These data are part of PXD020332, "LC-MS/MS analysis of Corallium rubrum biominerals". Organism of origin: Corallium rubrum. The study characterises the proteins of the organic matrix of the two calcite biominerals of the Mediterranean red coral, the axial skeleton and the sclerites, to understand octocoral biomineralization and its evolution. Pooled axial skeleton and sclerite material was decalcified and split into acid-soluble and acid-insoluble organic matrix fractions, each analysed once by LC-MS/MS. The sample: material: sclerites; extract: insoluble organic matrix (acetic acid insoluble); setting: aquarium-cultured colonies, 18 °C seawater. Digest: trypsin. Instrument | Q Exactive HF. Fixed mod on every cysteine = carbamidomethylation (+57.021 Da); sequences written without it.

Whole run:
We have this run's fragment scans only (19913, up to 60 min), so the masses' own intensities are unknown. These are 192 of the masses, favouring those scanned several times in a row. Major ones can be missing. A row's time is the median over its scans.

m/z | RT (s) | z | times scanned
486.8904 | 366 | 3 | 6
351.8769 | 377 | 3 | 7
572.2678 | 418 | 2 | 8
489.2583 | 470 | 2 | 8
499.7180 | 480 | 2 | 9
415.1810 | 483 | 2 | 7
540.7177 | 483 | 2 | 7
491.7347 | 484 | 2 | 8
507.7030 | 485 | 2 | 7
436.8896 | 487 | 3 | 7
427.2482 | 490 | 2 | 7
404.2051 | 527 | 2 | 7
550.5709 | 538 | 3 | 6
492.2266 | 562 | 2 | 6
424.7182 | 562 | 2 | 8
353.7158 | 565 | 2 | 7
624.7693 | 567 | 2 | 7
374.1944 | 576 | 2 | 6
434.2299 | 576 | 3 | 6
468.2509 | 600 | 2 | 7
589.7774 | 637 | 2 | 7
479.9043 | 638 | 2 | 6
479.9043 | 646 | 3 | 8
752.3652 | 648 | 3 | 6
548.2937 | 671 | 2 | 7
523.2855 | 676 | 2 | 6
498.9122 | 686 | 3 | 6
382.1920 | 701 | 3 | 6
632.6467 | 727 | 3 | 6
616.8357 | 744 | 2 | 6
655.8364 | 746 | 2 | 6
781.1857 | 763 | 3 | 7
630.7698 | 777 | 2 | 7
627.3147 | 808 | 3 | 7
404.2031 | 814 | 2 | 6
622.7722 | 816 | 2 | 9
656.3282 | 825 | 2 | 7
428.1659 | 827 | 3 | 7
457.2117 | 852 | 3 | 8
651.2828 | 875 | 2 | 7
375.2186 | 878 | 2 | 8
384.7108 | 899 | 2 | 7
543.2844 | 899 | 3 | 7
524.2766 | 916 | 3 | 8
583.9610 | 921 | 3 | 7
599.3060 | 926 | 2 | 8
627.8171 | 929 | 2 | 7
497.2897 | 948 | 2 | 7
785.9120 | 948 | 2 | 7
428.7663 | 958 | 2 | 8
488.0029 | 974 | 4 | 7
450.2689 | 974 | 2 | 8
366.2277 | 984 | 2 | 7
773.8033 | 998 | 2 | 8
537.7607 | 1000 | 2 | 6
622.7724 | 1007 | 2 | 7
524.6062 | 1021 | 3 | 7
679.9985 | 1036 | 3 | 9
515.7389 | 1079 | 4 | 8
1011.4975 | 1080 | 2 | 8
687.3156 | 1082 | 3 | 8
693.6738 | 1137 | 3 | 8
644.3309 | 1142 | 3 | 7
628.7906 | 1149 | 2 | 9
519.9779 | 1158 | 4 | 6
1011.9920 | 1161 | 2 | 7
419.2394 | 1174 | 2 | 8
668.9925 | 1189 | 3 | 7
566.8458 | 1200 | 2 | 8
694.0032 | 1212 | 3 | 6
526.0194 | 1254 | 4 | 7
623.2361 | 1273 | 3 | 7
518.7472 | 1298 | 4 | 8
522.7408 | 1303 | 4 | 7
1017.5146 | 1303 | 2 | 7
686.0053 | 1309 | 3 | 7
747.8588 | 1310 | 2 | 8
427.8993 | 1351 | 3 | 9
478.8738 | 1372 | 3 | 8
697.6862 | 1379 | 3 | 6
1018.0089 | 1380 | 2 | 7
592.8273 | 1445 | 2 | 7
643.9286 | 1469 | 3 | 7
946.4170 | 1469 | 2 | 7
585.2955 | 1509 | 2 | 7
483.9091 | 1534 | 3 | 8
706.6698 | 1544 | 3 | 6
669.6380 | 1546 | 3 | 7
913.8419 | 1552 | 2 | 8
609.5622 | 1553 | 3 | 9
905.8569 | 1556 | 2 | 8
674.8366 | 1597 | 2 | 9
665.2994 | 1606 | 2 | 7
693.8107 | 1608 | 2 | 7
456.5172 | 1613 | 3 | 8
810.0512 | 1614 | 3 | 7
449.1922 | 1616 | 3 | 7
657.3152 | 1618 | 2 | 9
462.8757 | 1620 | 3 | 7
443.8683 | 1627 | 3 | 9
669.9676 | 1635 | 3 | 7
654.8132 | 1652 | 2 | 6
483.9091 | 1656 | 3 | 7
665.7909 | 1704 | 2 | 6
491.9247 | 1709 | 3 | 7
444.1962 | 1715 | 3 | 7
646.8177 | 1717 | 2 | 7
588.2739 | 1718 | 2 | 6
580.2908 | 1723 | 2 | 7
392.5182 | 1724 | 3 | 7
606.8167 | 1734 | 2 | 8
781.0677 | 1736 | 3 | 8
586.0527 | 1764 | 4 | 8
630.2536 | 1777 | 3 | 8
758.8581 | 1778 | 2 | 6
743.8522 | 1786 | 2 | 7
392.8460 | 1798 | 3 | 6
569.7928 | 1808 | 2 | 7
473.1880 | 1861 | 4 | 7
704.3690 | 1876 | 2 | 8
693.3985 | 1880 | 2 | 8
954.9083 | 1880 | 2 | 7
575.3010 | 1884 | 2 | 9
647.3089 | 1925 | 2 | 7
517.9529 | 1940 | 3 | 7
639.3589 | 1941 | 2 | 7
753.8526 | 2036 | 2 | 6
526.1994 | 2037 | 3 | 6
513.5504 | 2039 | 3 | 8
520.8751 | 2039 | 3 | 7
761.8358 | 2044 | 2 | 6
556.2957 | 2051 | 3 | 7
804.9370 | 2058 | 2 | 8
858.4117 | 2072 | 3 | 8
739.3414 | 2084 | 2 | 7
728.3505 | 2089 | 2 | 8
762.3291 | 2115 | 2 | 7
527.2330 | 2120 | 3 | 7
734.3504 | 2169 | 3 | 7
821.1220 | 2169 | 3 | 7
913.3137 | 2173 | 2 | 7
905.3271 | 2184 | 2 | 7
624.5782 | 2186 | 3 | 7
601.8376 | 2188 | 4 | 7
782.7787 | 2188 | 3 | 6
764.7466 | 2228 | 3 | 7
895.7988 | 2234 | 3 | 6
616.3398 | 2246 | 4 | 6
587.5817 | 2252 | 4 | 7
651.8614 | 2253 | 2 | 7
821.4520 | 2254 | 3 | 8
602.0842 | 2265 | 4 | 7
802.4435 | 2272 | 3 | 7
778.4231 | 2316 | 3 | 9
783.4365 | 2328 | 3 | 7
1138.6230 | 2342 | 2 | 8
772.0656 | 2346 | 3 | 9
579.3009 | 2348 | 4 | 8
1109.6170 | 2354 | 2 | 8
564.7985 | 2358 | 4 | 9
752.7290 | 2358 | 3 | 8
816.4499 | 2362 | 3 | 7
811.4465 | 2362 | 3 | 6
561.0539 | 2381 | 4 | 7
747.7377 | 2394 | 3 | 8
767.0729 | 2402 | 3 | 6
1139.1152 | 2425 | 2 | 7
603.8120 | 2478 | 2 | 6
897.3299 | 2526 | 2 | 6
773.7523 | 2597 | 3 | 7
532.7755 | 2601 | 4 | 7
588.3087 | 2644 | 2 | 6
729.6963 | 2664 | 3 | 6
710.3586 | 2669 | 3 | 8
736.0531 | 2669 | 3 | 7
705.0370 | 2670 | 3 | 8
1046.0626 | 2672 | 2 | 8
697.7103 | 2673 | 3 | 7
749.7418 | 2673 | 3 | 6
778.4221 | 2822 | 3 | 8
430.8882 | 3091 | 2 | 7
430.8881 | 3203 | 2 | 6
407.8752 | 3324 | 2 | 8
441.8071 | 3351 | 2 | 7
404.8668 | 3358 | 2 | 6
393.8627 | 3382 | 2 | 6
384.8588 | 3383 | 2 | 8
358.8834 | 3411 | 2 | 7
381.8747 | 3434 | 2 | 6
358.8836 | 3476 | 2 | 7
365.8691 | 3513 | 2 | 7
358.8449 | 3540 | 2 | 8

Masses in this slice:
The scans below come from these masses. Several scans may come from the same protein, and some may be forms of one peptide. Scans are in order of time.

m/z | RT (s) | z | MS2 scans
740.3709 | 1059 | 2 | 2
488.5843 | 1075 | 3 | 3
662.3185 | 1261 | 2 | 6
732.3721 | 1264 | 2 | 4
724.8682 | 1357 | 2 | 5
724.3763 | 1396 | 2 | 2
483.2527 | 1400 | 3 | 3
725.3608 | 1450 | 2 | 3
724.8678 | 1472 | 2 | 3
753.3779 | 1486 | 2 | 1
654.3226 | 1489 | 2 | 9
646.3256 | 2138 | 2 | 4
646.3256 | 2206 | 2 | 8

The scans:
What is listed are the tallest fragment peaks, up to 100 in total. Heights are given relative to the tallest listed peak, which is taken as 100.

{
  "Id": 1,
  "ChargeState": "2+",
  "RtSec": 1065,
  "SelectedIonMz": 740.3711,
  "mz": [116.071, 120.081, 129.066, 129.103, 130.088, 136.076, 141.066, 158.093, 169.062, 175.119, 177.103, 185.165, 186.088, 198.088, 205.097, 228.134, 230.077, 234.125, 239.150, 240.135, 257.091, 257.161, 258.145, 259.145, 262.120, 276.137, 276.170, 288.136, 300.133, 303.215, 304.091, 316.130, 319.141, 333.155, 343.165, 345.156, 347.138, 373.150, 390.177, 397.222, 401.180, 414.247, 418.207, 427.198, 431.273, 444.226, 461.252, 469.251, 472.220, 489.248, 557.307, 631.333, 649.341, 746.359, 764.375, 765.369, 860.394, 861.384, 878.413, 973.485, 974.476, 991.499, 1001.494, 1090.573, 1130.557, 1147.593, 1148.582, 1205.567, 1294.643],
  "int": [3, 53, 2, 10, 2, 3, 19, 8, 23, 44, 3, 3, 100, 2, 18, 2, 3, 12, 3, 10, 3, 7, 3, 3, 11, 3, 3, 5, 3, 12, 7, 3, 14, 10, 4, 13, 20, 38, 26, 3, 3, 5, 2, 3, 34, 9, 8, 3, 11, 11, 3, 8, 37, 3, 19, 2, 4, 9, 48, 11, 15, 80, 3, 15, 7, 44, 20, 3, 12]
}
Peptide matches:
1. ANFGVLNDW(diox)QKR: 90%
Marked peaks: 175.119 y1 | 303.215 y2 | 431.273 y3 | 649.341 y4 | 764.375 y5 | 878.413 y6 | 991.499 y7 | 1090.573 y8 | 1147.593 y9 | 1294.643 y10 | 186.088 b2 | 333.155 b3 | 390.177 b4 | 489.248 b5 | 414.247 y3-NH3 | 631.333 y4-H2O | 746.359 y5-H2O | 860.394 y6-H2O | 861.384 y6-NH3 | 973.485 y7-H2O | 974.476 y7-NH3 | 1130.557 y9-NH3 | 169.062 b2-NH3 | 316.130 b3-NH3 | 373.150 b4-NH3 | 472.220 b5-NH3 | 158.093 a2 | 461.252 a5 | 177.103 int FG-CO | 205.097 int FG | 228.134 int LN | 230.077 int ND | 234.125 int NF-CO | 257.161 int QK | 262.120 int NF | 319.141 int NFG | 343.165 int LND | 347.138 int W(diox)Q | 418.207 int NFGV | 120.081 imm(F)

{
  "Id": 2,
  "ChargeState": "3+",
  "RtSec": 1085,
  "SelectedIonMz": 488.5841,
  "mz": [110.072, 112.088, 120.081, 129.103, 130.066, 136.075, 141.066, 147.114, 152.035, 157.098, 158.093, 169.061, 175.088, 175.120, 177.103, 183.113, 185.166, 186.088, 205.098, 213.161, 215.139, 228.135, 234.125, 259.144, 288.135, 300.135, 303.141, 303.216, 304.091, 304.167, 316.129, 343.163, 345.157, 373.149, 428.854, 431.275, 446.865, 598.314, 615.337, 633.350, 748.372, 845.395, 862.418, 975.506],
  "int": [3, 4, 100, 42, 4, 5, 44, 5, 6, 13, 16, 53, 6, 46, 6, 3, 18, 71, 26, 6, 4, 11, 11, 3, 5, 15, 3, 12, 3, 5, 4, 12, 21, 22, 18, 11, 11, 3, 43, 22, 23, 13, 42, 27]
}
Compared with scan 1, the neutral mass is about 16.00 Da lighter. Shared peaks include scan 1's b2, y1, y2 and y3. Shifted by that mass: scan 1's y4 to 633.350, y5 to 748.372, y6 to 862.418, y7 to 975.506.
Peptide matches:
1. ANFGVLNDW(ox)QKR: 90%
Marked peaks: 175.120 y1 | 303.216 y2 | 431.275 y3 | 633.350 y4 | 748.372 y5 | 862.418 y6 | 975.506 y7 | 186.088 b2 | 615.337 y4-H2O | 845.395 y6-NH3 | 169.061 b2-NH3 | 316.129 b3-NH3 | 373.149 b4-NH3 | 158.093 a2 | 129.103 int GV-CO | 157.098 int GV | 177.103 int FG-CO | 185.166 int VL-CO | 205.098 int FG | 213.161 int VL | 228.135 int LN | 304.167 int FGV | 343.163 int LND | 112.088 imm(R-NH3) | 120.081 imm(F)

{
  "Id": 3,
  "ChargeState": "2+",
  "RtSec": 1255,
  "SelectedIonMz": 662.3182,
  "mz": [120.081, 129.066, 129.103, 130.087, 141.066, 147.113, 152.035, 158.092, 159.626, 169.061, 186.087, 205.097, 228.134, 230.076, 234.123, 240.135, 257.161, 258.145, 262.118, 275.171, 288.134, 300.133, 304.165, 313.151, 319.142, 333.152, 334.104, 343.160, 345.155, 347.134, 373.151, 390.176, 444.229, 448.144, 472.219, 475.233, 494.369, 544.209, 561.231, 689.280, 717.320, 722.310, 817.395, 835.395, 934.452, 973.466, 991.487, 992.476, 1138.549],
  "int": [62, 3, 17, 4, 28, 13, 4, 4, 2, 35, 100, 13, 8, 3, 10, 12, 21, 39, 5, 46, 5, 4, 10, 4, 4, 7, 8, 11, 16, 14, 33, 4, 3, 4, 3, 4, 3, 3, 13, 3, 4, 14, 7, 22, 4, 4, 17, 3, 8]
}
Relative to scan 1, the neutral mass is about 156.11 Da lighter. The peaks in common include that scan's b2, b3 and b4. Shifted by that mass: that scan's y2 to 147.113 (y1 here), y3 to 275.171 (y2 here), y6 to 722.310 (y5 here), y7 to 835.395 (y6 here), y8 to 934.452 (y7 here).
Peptide matches:
1. ANFGVLNDW(diox)QK: 85%
Marked peaks: 147.113 y1 | 275.171 y2 | 722.310 y5 | 835.395 y6 | 934.452 y7 | 991.487 y8 | 1138.549 y9 | 186.087 b2 | 333.152 b3 | 390.176 b4 | 129.103 y1-H2O | 130.087 y1-NH3 | 257.161 y2-H2O | 258.145 y2-NH3 | 475.233 y3-H2O | 973.466 y8-H2O | 169.061 b2-NH3 | 373.151 b4-NH3 | 472.219 b5-NH3 | 158.092 a2 | 205.097 int FG | 228.134 int LN | 230.076 int ND | 234.123 int NF-CO | 262.118 int NF | 304.165 int FGV | 319.142 int NFG | 334.104 int DW(diox) | 343.160 int LND | 347.134 int W(diox)Q | 448.144 int NDW(diox) | 561.231 int LNDW(diox) | 120.081 imm(F)

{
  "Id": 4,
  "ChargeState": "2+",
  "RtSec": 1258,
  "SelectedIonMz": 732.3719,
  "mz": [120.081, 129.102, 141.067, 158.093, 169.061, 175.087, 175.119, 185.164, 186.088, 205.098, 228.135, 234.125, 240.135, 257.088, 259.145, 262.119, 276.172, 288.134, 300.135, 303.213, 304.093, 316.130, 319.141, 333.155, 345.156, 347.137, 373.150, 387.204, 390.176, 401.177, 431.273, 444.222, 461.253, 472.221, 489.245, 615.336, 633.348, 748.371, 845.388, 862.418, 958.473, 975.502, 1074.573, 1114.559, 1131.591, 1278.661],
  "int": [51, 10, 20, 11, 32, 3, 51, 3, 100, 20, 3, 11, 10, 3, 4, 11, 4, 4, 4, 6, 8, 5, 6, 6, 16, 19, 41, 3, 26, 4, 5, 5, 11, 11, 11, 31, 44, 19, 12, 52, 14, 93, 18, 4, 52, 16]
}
The same neutral mass as scan 2, at another charge, but 3 min later. Shared peaks include scan 2's b2, y1, y2, y3, y4, y5, y6 and y7.
Peptide matches:
1. ANFGVLNDW(ox)QKR: 90%
Marked peaks: 175.119 y1 | 303.213 y2 | 431.273 y3 | 633.348 y4 | 748.371 y5 | 862.418 y6 | 975.502 y7 | 1074.573 y8 | 1131.591 y9 | 1278.661 y10 | 186.088 b2 | 333.155 b3 | 390.176 b4 | 489.245 b5 | 615.336 y4-H2O | 845.388 y6-NH3 | 958.473 y7-NH3 | 1114.559 y9-NH3 | 169.061 b2-NH3 | 316.130 b3-NH3 | 373.150 b4-NH3 | 472.221 b5-NH3 | 158.093 a2 | 461.253 a5 | 205.098 int FG | 228.135 int LN | 234.125 int NF-CO | 262.119 int NF | 319.141 int NFG | 120.081 imm(F)

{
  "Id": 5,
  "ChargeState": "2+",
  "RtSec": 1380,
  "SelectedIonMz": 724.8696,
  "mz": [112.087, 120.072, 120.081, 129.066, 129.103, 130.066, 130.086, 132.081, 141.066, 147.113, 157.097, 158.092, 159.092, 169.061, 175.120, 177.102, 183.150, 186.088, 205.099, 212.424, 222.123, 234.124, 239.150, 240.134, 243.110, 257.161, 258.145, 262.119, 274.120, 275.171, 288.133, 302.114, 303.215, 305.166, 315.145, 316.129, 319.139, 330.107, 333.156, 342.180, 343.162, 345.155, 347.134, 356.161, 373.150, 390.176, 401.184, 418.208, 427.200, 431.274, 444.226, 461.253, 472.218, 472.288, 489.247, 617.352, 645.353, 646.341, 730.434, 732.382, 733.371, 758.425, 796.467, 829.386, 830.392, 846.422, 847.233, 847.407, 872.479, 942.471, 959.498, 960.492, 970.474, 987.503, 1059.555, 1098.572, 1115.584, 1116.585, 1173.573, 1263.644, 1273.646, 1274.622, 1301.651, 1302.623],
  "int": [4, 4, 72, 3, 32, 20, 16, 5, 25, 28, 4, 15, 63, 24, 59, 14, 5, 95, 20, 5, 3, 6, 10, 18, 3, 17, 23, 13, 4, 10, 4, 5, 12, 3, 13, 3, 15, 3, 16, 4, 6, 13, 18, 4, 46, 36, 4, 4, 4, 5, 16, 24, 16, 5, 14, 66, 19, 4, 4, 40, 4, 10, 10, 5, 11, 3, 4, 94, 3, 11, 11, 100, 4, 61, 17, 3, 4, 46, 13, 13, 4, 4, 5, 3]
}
Against scan 4, this peptide measures about 15.00 Da lighter. The peaks in common include scan 4's b2, b3, b4, b5, y1, y2 and y3. Shifted by that mass: that scan's y6 to 847.407, y7 to 960.492, y8 to 1059.555, y9 to 1116.585, y10 to 1263.644.
Peptide matches:
1. ANFGVLN(deam)DWQKR: 99%
Marked peaks: 175.120 y1 | 303.215 y2 | 431.274 y3 | 617.352 y4 | 732.382 y5 | 847.407 y6 | 960.492 y7 | 1059.555 y8 | 1116.585 y9 | 1263.644 y10 | 186.088 b2 | 333.156 b3 | 390.176 b4 | 489.247 b5 | 1274.622 b11 | 942.471 y7-H2O | 1098.572 y9-H2O | 169.061 b2-NH3 | 315.145 b3-H2O | 316.129 b3-NH3 | 373.150 b4-NH3 | 472.218 b5-NH3 | 158.092 a2 | 305.166 a3 | 461.253 a5 | 129.103 int GV-CO | 157.097 int GV | 177.102 int FG-CO | 205.099 int FG | 234.124 int NF-CO | 257.161 int QK | 262.119 int NF | 274.120 int DW-CO | 302.114 int DW | 319.139 int NFG | 418.208 int NFGV | 112.087 imm(R-NH3) | 120.081 imm(F) | 159.092 imm(W)

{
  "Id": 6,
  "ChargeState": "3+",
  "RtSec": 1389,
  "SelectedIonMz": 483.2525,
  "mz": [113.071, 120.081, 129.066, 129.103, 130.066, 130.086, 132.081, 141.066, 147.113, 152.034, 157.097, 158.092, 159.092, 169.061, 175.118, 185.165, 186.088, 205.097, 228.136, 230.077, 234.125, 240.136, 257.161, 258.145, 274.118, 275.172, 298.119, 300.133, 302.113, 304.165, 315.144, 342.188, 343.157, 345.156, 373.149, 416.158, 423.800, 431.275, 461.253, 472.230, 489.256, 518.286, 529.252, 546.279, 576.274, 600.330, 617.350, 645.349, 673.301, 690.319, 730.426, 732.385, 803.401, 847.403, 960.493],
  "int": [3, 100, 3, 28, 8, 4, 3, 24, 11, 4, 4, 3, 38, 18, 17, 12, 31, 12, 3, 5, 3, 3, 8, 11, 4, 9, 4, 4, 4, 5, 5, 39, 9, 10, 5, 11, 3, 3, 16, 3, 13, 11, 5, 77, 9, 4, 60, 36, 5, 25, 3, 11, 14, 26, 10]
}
Against scan 5, this peptide measures about 0.99 Da lighter. The peaks in common include scan 5's b2, y1, y3, y4 and y5.
Peptide matches:
1. ANFGVLNDWQKR: 90%
Marked peaks: 175.118 y1 | 431.275 y3 | 617.350 y4 | 732.385 y5 | 186.088 b2 | 600.330 y4-NH3 | 169.061 b2-NH3 | 315.144 b3-H2O | 373.149 b4-NH3 | 158.092 a2 | 304.165 int FGV | 416.158 int NDW | 120.081 imm(F) | 159.092 imm(W)

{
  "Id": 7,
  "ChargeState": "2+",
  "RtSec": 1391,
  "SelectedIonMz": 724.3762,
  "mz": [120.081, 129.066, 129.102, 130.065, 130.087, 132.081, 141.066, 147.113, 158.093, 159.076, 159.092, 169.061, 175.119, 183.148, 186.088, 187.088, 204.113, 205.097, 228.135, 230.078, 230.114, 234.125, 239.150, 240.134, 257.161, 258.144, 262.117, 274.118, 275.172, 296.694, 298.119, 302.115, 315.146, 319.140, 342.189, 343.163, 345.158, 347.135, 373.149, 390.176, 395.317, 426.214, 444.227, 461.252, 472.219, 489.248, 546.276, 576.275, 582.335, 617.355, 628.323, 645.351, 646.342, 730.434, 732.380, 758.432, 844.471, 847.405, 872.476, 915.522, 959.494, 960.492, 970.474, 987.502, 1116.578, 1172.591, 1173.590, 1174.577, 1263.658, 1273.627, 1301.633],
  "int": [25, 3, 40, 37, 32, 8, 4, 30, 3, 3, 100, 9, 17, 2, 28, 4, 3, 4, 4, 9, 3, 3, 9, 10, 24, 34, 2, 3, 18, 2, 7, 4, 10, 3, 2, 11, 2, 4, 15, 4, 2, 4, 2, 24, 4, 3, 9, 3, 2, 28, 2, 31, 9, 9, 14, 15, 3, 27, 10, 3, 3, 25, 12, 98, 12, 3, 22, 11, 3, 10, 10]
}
Same neutral mass as scan 6, at another charge and at about the same time. Recurring here: scan 6's b2, y1, y4 and y5.
Peptide matches:
1. ANFGVLNDWQKR: 99%
Marked peaks: 175.119 y1 | 617.355 y4 | 732.380 y5 | 959.494 y7 | 186.088 b2 | 390.176 b4 | 489.248 b5 | 1273.627 b11 | 169.061 b2-NH3 | 315.146 b3-H2O | 373.149 b4-NH3 | 472.219 b5-NH3 | 628.323 b11-H2O++ | 158.093 a2 | 461.252 a5 | 319.140 int NFG | 343.163 int LND | 120.081 imm(F) | 159.092 imm(W)

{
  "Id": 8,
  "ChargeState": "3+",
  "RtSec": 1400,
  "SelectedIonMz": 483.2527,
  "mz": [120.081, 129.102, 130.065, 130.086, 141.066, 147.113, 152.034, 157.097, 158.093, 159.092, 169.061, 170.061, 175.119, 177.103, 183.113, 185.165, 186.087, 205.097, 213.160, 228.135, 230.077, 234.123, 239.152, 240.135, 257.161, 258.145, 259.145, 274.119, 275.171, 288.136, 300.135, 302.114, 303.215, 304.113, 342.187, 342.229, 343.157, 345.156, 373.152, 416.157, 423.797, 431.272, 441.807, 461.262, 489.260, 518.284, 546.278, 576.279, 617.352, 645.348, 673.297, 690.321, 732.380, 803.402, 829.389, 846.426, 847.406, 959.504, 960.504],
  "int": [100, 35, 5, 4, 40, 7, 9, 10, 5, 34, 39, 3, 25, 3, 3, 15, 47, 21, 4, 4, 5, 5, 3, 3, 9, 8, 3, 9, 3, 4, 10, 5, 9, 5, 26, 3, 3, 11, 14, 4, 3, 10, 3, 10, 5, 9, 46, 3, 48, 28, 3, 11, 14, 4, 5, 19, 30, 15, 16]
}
Same precursor as scan 6 and at about the same time. The peaks in common include that scan's b2, y1, y3, y4 and y5.
Peptide matches:
1. ANFGVLNDWQKR: 99%
Marked peaks: 175.119 y1 | 303.215 y2 | 431.272 y3 | 617.352 y4 | 732.380 y5 | 846.426 y6 | 959.504 y7 | 186.087 b2 | 829.389 y6-NH3 | 169.061 b2-NH3 | 373.152 b4-NH3 | 158.093 a2 | 129.102 int GV-CO | 157.097 int GV | 177.103 int FG-CO | 185.165 int VL-CO | 205.097 int FG | 213.160 int VL | 228.135 int LN | 230.077 int ND | 257.161 int QK | 274.119 int DW-CO | 302.114 int DW | 416.157 int NDW | 120.081 imm(F) | 159.092 imm(W) | 960.504 y7 isotope

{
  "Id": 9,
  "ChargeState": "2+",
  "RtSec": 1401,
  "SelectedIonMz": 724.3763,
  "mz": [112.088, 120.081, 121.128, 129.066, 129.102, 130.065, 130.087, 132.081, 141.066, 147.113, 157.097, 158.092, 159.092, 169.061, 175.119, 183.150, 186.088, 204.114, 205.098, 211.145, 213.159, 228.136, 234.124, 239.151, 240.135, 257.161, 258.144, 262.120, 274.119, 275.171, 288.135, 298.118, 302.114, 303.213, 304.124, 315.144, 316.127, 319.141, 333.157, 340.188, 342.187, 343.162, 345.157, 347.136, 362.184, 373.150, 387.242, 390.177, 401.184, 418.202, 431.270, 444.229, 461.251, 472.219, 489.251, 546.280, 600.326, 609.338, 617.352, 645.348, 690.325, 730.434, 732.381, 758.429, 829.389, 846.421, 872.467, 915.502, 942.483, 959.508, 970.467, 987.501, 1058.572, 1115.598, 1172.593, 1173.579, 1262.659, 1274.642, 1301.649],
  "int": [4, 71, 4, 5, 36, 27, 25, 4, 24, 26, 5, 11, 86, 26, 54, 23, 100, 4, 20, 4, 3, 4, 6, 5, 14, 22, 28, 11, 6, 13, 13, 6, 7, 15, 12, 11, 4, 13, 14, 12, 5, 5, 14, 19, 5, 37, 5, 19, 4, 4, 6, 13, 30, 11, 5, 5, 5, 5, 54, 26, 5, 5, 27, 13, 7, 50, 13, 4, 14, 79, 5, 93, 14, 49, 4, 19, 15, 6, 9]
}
Same precursor as scan 7 and at about the same time. Recurring here: scan 7's b2, b4, b5, y1, y4, y5 and y7.
Peptide matches:
1. ANFGVLNDWQKR: 99%
Marked peaks: 175.119 y1 | 303.213 y2 | 431.270 y3 | 617.352 y4 | 732.381 y5 | 846.421 y6 | 959.508 y7 | 1058.572 y8 | 1115.598 y9 | 1262.659 y10 | 186.088 b2 | 333.157 b3 | 390.177 b4 | 489.251 b5 | 600.326 y4-NH3 | 829.389 y6-NH3 | 942.483 y7-NH3 | 169.061 b2-NH3 | 315.144 b3-H2O | 316.127 b3-NH3 | 373.150 b4-NH3 | 472.219 b5-NH3 | 158.092 a2 | 362.184 a4 | 461.251 a5 | 129.102 int GV-CO | 157.097 int GV | 205.098 int FG | 213.159 int VL | 228.136 int LN | 234.124 int NF-CO | 257.161 int QK | 262.120 int NF | 274.119 int DW-CO | 302.114 int DW | 319.141 int NFG | 343.162 int LND | 112.088 imm(R-NH3) | 120.081 imm(F) | 159.092 imm(W)

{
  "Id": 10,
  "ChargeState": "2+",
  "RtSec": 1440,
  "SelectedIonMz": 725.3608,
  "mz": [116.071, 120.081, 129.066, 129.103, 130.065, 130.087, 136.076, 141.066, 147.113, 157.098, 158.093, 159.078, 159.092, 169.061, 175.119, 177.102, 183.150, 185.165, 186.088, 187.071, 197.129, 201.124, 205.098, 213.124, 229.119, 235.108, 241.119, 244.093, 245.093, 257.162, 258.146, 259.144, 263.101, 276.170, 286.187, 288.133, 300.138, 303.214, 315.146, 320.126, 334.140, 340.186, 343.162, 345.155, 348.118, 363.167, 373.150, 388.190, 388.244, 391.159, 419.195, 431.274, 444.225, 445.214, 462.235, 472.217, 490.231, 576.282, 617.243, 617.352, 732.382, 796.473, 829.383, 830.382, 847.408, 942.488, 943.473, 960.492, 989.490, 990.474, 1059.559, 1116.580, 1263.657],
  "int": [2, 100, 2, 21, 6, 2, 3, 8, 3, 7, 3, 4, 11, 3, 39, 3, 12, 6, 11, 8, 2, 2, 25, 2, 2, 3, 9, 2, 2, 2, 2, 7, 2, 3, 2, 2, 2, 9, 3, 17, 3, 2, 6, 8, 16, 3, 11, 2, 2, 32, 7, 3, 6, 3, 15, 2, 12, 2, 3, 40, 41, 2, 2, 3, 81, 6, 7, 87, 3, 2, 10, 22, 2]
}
Compared with scan 5, this peptide measures about 0.98 Da heavier. Shared peaks include scan 5's y3, y4, y5, y6, y7, y8, y9 and y10. Shifted by that mass: that scan's b2 to 187.071, b3 to 334.140, b4 to 391.159, b5 to 490.231.
Peptide matches:
1. AN(deam)FGVLN(deam)DWQKR: 98%
Marked peaks: 175.119 y1 | 303.214 y2 | 431.274 y3 | 617.352 y4 | 732.382 y5 | 847.408 y6 | 960.492 y7 | 1059.559 y8 | 1116.580 y9 | 1263.657 y10 | 187.071 b2 | 334.140 b3 | 391.159 b4 | 490.231 b5 | 158.093 y1-NH3 | 286.187 y2-NH3 | 830.382 y6-NH3 | 942.488 y7-H2O | 943.473 y7-NH3 | 169.061 b2-H2O | 373.150 b4-H2O | 472.217 b5-H2O | 159.078 a2 | 363.167 a4 | 462.235 a5 | 129.103 int GV-CO | 157.098 int GV | 177.102 int FG-CO | 201.124 int LN(deam)-CO | 205.098 int FG | 229.119 int LN(deam) | 235.108 int N(deam)F-CO | 257.162 int QK | 263.101 int N(deam)F | 315.146 int WQ | 320.126 int N(deam)FG | 419.195 int N(deam)FGV | 120.081 imm(F) | 159.092 imm(W)

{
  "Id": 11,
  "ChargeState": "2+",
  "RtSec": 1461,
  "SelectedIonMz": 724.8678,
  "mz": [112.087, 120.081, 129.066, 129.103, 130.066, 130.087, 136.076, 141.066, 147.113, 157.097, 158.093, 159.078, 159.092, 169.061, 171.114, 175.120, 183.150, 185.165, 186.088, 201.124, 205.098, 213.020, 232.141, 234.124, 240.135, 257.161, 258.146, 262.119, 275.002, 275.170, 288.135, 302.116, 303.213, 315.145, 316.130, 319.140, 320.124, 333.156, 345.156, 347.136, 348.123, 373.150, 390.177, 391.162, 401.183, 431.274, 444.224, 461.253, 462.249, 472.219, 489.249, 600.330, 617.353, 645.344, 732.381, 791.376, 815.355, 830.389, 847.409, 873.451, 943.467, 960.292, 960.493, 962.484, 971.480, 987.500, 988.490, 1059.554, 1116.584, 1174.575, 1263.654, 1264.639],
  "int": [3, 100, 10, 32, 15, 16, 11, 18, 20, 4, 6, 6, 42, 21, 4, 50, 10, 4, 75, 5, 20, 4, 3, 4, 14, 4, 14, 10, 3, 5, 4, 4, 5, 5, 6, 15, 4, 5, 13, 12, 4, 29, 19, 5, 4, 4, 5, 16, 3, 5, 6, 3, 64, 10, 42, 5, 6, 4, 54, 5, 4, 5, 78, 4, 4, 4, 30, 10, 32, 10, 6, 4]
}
The same precursor as scan 5. Shared peaks include that scan's y3, y4, y5, y6, y7, y8, y9 and y10.
Peptide matches:
1. ANFGVLN(deam)DWQKR: 99%
Marked peaks: 175.120 y1 | 303.213 y2 | 431.274 y3 | 617.353 y4 | 732.381 y5 | 847.409 y6 | 960.493 y7 | 1059.554 y8 | 1116.584 y9 | 1263.654 y10 | 186.088 b2 | 333.156 b3 | 390.177 b4 | 489.249 b5 | 600.330 y4-NH3 | 830.389 y6-NH3 | 943.467 y7-NH3 | 169.061 b2-NH3 | 315.145 b3-H2O | 316.130 b3-NH3 | 373.150 b4-NH3 | 472.219 b5-NH3 | 815.355 b8-NH3 | 158.093 a2 | 461.253 a5 | 129.103 int GV-CO | 157.097 int GV | 205.098 int FG | 234.124 int NF-CO | 257.161 int QK | 262.119 int NF | 302.116 int DW | 319.140 int NFG | 112.087 imm(R-NH3) | 120.081 imm(F) | 159.092 imm(W)

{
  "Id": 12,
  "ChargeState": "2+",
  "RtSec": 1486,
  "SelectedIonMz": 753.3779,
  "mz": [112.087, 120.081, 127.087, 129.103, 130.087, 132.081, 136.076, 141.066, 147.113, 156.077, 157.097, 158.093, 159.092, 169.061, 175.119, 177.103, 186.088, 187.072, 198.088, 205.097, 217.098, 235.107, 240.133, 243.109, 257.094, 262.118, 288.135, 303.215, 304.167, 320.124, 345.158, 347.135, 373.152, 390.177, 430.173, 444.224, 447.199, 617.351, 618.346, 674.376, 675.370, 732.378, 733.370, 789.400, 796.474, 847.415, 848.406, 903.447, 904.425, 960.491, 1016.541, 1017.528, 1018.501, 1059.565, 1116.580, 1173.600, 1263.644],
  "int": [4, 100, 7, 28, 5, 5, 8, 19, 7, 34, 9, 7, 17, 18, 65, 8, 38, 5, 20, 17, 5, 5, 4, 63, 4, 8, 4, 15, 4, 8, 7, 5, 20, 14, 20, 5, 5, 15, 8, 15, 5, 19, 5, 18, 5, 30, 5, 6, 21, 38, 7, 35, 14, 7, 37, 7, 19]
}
Peptide matches: no confident match

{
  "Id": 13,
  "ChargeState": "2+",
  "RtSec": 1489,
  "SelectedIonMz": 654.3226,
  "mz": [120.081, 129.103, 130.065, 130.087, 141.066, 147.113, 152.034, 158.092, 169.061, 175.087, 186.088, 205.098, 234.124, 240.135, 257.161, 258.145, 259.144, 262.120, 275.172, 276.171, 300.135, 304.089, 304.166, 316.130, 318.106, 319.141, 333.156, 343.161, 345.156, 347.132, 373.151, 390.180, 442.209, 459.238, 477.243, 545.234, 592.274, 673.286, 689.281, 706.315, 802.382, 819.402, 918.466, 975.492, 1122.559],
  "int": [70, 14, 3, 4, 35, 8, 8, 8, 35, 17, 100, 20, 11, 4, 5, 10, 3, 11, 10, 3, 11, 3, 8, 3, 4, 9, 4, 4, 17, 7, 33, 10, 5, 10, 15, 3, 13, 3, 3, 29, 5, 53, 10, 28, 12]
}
Against scan 4, this peptide measures about 156.10 Da lighter. The peaks in common include scan 4's b2, b3 and b4. Shifted by that mass: that scan's y2 to 147.113 (y1 here), y3 to 275.172 (y2 here), y4 to 477.243 (y3 here), y5 to 592.274 (y4 here), y6 to 706.315 (y5 here).
Peptide matches:
1. ANFGVLNDW(ox)QK: 90%
Marked peaks: 147.113 y1 | 275.172 y2 | 477.243 y3 | 592.274 y4 | 706.315 y5 | 819.402 y6 | 918.466 y7 | 975.492 y8 | 1122.559 y9 | 186.088 b2 | 333.156 b3 | 390.180 b4 | 129.103 y1-H2O | 130.087 y1-NH3 | 257.161 y2-H2O | 258.145 y2-NH3 | 459.238 y3-H2O | 802.382 y6-NH3 | 169.061 b2-NH3 | 316.130 b3-NH3 | 373.151 b4-NH3 | 158.092 a2 | 205.098 int FG | 234.124 int NF-CO | 262.120 int NF | 304.166 int FGV | 318.106 int DW(ox) | 319.141 int NFG | 343.161 int LND | 545.234 int LNDW(ox) | 120.081 imm(F)

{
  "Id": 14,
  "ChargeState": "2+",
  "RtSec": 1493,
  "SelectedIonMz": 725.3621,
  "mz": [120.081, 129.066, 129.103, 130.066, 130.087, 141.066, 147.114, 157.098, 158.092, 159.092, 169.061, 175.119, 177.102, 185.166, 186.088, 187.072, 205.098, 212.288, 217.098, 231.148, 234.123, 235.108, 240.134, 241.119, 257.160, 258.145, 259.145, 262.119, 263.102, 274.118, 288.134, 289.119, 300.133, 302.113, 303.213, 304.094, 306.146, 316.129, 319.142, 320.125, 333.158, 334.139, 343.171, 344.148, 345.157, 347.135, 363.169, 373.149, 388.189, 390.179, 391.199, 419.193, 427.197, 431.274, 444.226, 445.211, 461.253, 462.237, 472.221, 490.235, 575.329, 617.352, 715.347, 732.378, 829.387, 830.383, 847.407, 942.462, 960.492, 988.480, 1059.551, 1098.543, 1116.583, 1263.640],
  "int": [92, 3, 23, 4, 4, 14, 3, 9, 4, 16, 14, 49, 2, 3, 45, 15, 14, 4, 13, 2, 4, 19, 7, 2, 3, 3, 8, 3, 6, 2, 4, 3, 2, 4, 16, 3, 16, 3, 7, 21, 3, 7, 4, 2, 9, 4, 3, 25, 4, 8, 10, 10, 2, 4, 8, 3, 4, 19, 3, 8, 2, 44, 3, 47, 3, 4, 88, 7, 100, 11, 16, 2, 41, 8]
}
Same precursor as scan 10. Recurring here: that scan's y3, y4, y5, y6, y7, y8, y9 and y10.
Peptide matches:
1. AN(deam)FGVLN(deam)DWQKR: 70%
2. ANFGVLN(deam)DWQKR as its M+1 isotope: 25%
The 1 Da shift has two readings: isotope or deamidation.
Marked peaks (top candidate): 175.119 y1 | 303.213 y2 | 431.274 y3 | 617.352 y4 | 732.378 y5 | 847.407 y6 | 960.492 y7 | 1059.551 y8 | 1116.583 y9 | 1263.640 y10 | 187.072 b2 | 334.139 b3 | 490.235 b5 | 158.092 y1-NH3 | 715.347 y5-NH3 | 829.387 y6-H2O | 830.383 y6-NH3 | 169.061 b2-H2O | 316.129 b3-H2O | 373.149 b4-H2O | 472.221 b5-H2O | 306.146 a3 | 462.237 a5 | 129.103 int GV-CO | 157.098 int GV | 177.102 int FG-CO | 205.098 int FG | 235.108 int N(deam)F-CO | 257.160 int QK | 263.102 int N(deam)F | 274.118 int DW-CO | 302.113 int DW | 320.125 int N(deam)FG | 344.148 int LN(deam)D | 419.193 int N(deam)FGV | 120.081 imm(F) | 159.092 imm(W)

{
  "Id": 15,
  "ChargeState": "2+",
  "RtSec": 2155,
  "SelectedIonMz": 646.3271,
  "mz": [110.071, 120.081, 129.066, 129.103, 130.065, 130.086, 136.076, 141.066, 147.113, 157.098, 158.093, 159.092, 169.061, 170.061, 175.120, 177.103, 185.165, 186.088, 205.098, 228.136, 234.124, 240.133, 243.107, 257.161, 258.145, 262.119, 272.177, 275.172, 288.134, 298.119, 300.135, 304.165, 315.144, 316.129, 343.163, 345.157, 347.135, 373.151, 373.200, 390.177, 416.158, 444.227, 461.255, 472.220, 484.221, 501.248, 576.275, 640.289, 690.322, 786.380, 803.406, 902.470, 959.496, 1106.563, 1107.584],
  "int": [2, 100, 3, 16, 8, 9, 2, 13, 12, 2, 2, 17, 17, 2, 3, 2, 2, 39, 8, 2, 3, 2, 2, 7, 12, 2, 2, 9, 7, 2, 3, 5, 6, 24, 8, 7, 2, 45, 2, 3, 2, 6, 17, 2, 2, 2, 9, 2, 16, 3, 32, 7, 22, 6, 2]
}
Relative to scan 13, the neutral mass is about 15.99 Da lighter. Shared peaks include scan 13's b2, b4, y1 and y2. Moved by the same mass: that scan's y3 to 461.255, y4 to 576.275, y5 to 690.322, y6 to 803.406, y7 to 902.470.
Peptide matches:
1. ANFGVLNDWQK: 99%
Marked peaks: 147.113 y1 | 275.172 y2 | 461.255 y3 | 576.275 y4 | 690.322 y5 | 803.406 y6 | 902.470 y7 | 959.496 y8 | 1106.563 y9 | 186.088 b2 | 390.177 b4 | 129.103 y1-H2O | 130.086 y1-NH3 | 257.161 y2-H2O | 258.145 y2-NH3 | 444.227 y3-NH3 | 786.380 y6-NH3 | 169.061 b2-NH3 | 315.144 b3-H2O | 316.129 b3-NH3 | 373.151 b4-NH3 | 472.220 b5-NH3 | 158.093 a2 | 157.098 int GV | 177.103 int FG-CO | 205.098 int FG | 228.136 int LN | 234.124 int NF-CO | 262.119 int NF | 304.165 int FGV | 343.163 int LND | 416.158 int NDW | 120.081 imm(F) | 159.092 imm(W)

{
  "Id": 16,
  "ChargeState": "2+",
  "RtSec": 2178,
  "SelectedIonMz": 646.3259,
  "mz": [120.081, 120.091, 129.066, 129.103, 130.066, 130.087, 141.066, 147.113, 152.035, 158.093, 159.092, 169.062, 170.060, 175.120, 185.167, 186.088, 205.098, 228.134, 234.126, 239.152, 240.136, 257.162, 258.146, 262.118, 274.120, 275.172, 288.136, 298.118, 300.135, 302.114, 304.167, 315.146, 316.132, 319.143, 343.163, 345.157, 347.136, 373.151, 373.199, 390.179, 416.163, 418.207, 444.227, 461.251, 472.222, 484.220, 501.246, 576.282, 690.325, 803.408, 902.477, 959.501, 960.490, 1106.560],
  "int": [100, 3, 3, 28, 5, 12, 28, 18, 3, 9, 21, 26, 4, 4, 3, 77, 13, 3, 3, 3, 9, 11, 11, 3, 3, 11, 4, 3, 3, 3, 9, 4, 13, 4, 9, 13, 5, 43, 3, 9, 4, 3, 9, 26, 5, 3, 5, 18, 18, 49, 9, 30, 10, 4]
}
Same precursor as scan 15 and at about the same time. Shared peaks include scan 15's y2, y3, y4, y5, y6, y7, y8 and y9.
Peptide matches:
1. ANFGVLNDWQK: 99%
Marked peaks: 147.113 y1 | 275.172 y2 | 461.251 y3 | 576.282 y4 | 690.325 y5 | 803.408 y6 | 902.477 y7 | 959.501 y8 | 1106.560 y9 | 186.088 b2 | 390.179 b4 | 129.103 y1-H2O | 130.087 y1-NH3 | 257.162 y2-H2O | 258.146 y2-NH3 | 444.227 y3-NH3 | 169.062 b2-NH3 | 315.146 b3-H2O | 316.132 b3-NH3 | 373.151 b4-NH3 | 472.222 b5-NH3 | 158.093 a2 | 205.098 int FG | 228.134 int LN | 234.126 int NF-CO | 262.118 int NF | 274.120 int DW-CO | 302.114 int DW | 304.167 int FGV | 319.143 int NFG | 343.163 int LND | 418.207 int NFGV | 120.081 imm(F) | 159.092 imm(W)

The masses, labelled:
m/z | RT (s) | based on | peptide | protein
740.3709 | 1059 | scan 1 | ANFGVLNDW(diox)QKR | Scleritin (I1VRM5)
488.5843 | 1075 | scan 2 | ANFGVLNDW(ox)QKR | Scleritin (I1VRM5)
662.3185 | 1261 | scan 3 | ANFGVLNDW(diox)QK | Scleritin (I1VRM5)
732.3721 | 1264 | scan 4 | ANFGVLNDW(ox)QKR | Scleritin (I1VRM5)
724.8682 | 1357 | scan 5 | ANFGVLN(deam)DWQKR | Scleritin (I1VRM5)
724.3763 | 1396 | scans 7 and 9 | ANFGVLNDWQKR | Scleritin (I1VRM5)
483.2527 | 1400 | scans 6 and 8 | ANFGVLNDWQKR | Scleritin (I1VRM5)
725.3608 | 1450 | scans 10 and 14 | AN(deam)FGVLN(deam)DWQKR | Scleritin (I1VRM5)
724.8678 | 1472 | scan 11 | ANFGVLN(deam)DWQKR | Scleritin (I1VRM5)
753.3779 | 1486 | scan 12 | unlabelled | -
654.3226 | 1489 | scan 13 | ANFGVLNDW(ox)QK | Scleritin (I1VRM5)
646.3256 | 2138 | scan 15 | ANFGVLNDWQK | Scleritin (I1VRM5)
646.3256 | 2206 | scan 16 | ANFGVLNDWQK | Scleritin (I1VRM5)

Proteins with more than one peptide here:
- Scans 1, 2, 3, 4, 5, 6, 7, 8, 9, 10, 11, 13, 14, 15 and 16: 2 peptides of Scleritin (I1VRM5, Corallium rubrum). These scans cover residues 78-89 of its 155 residues.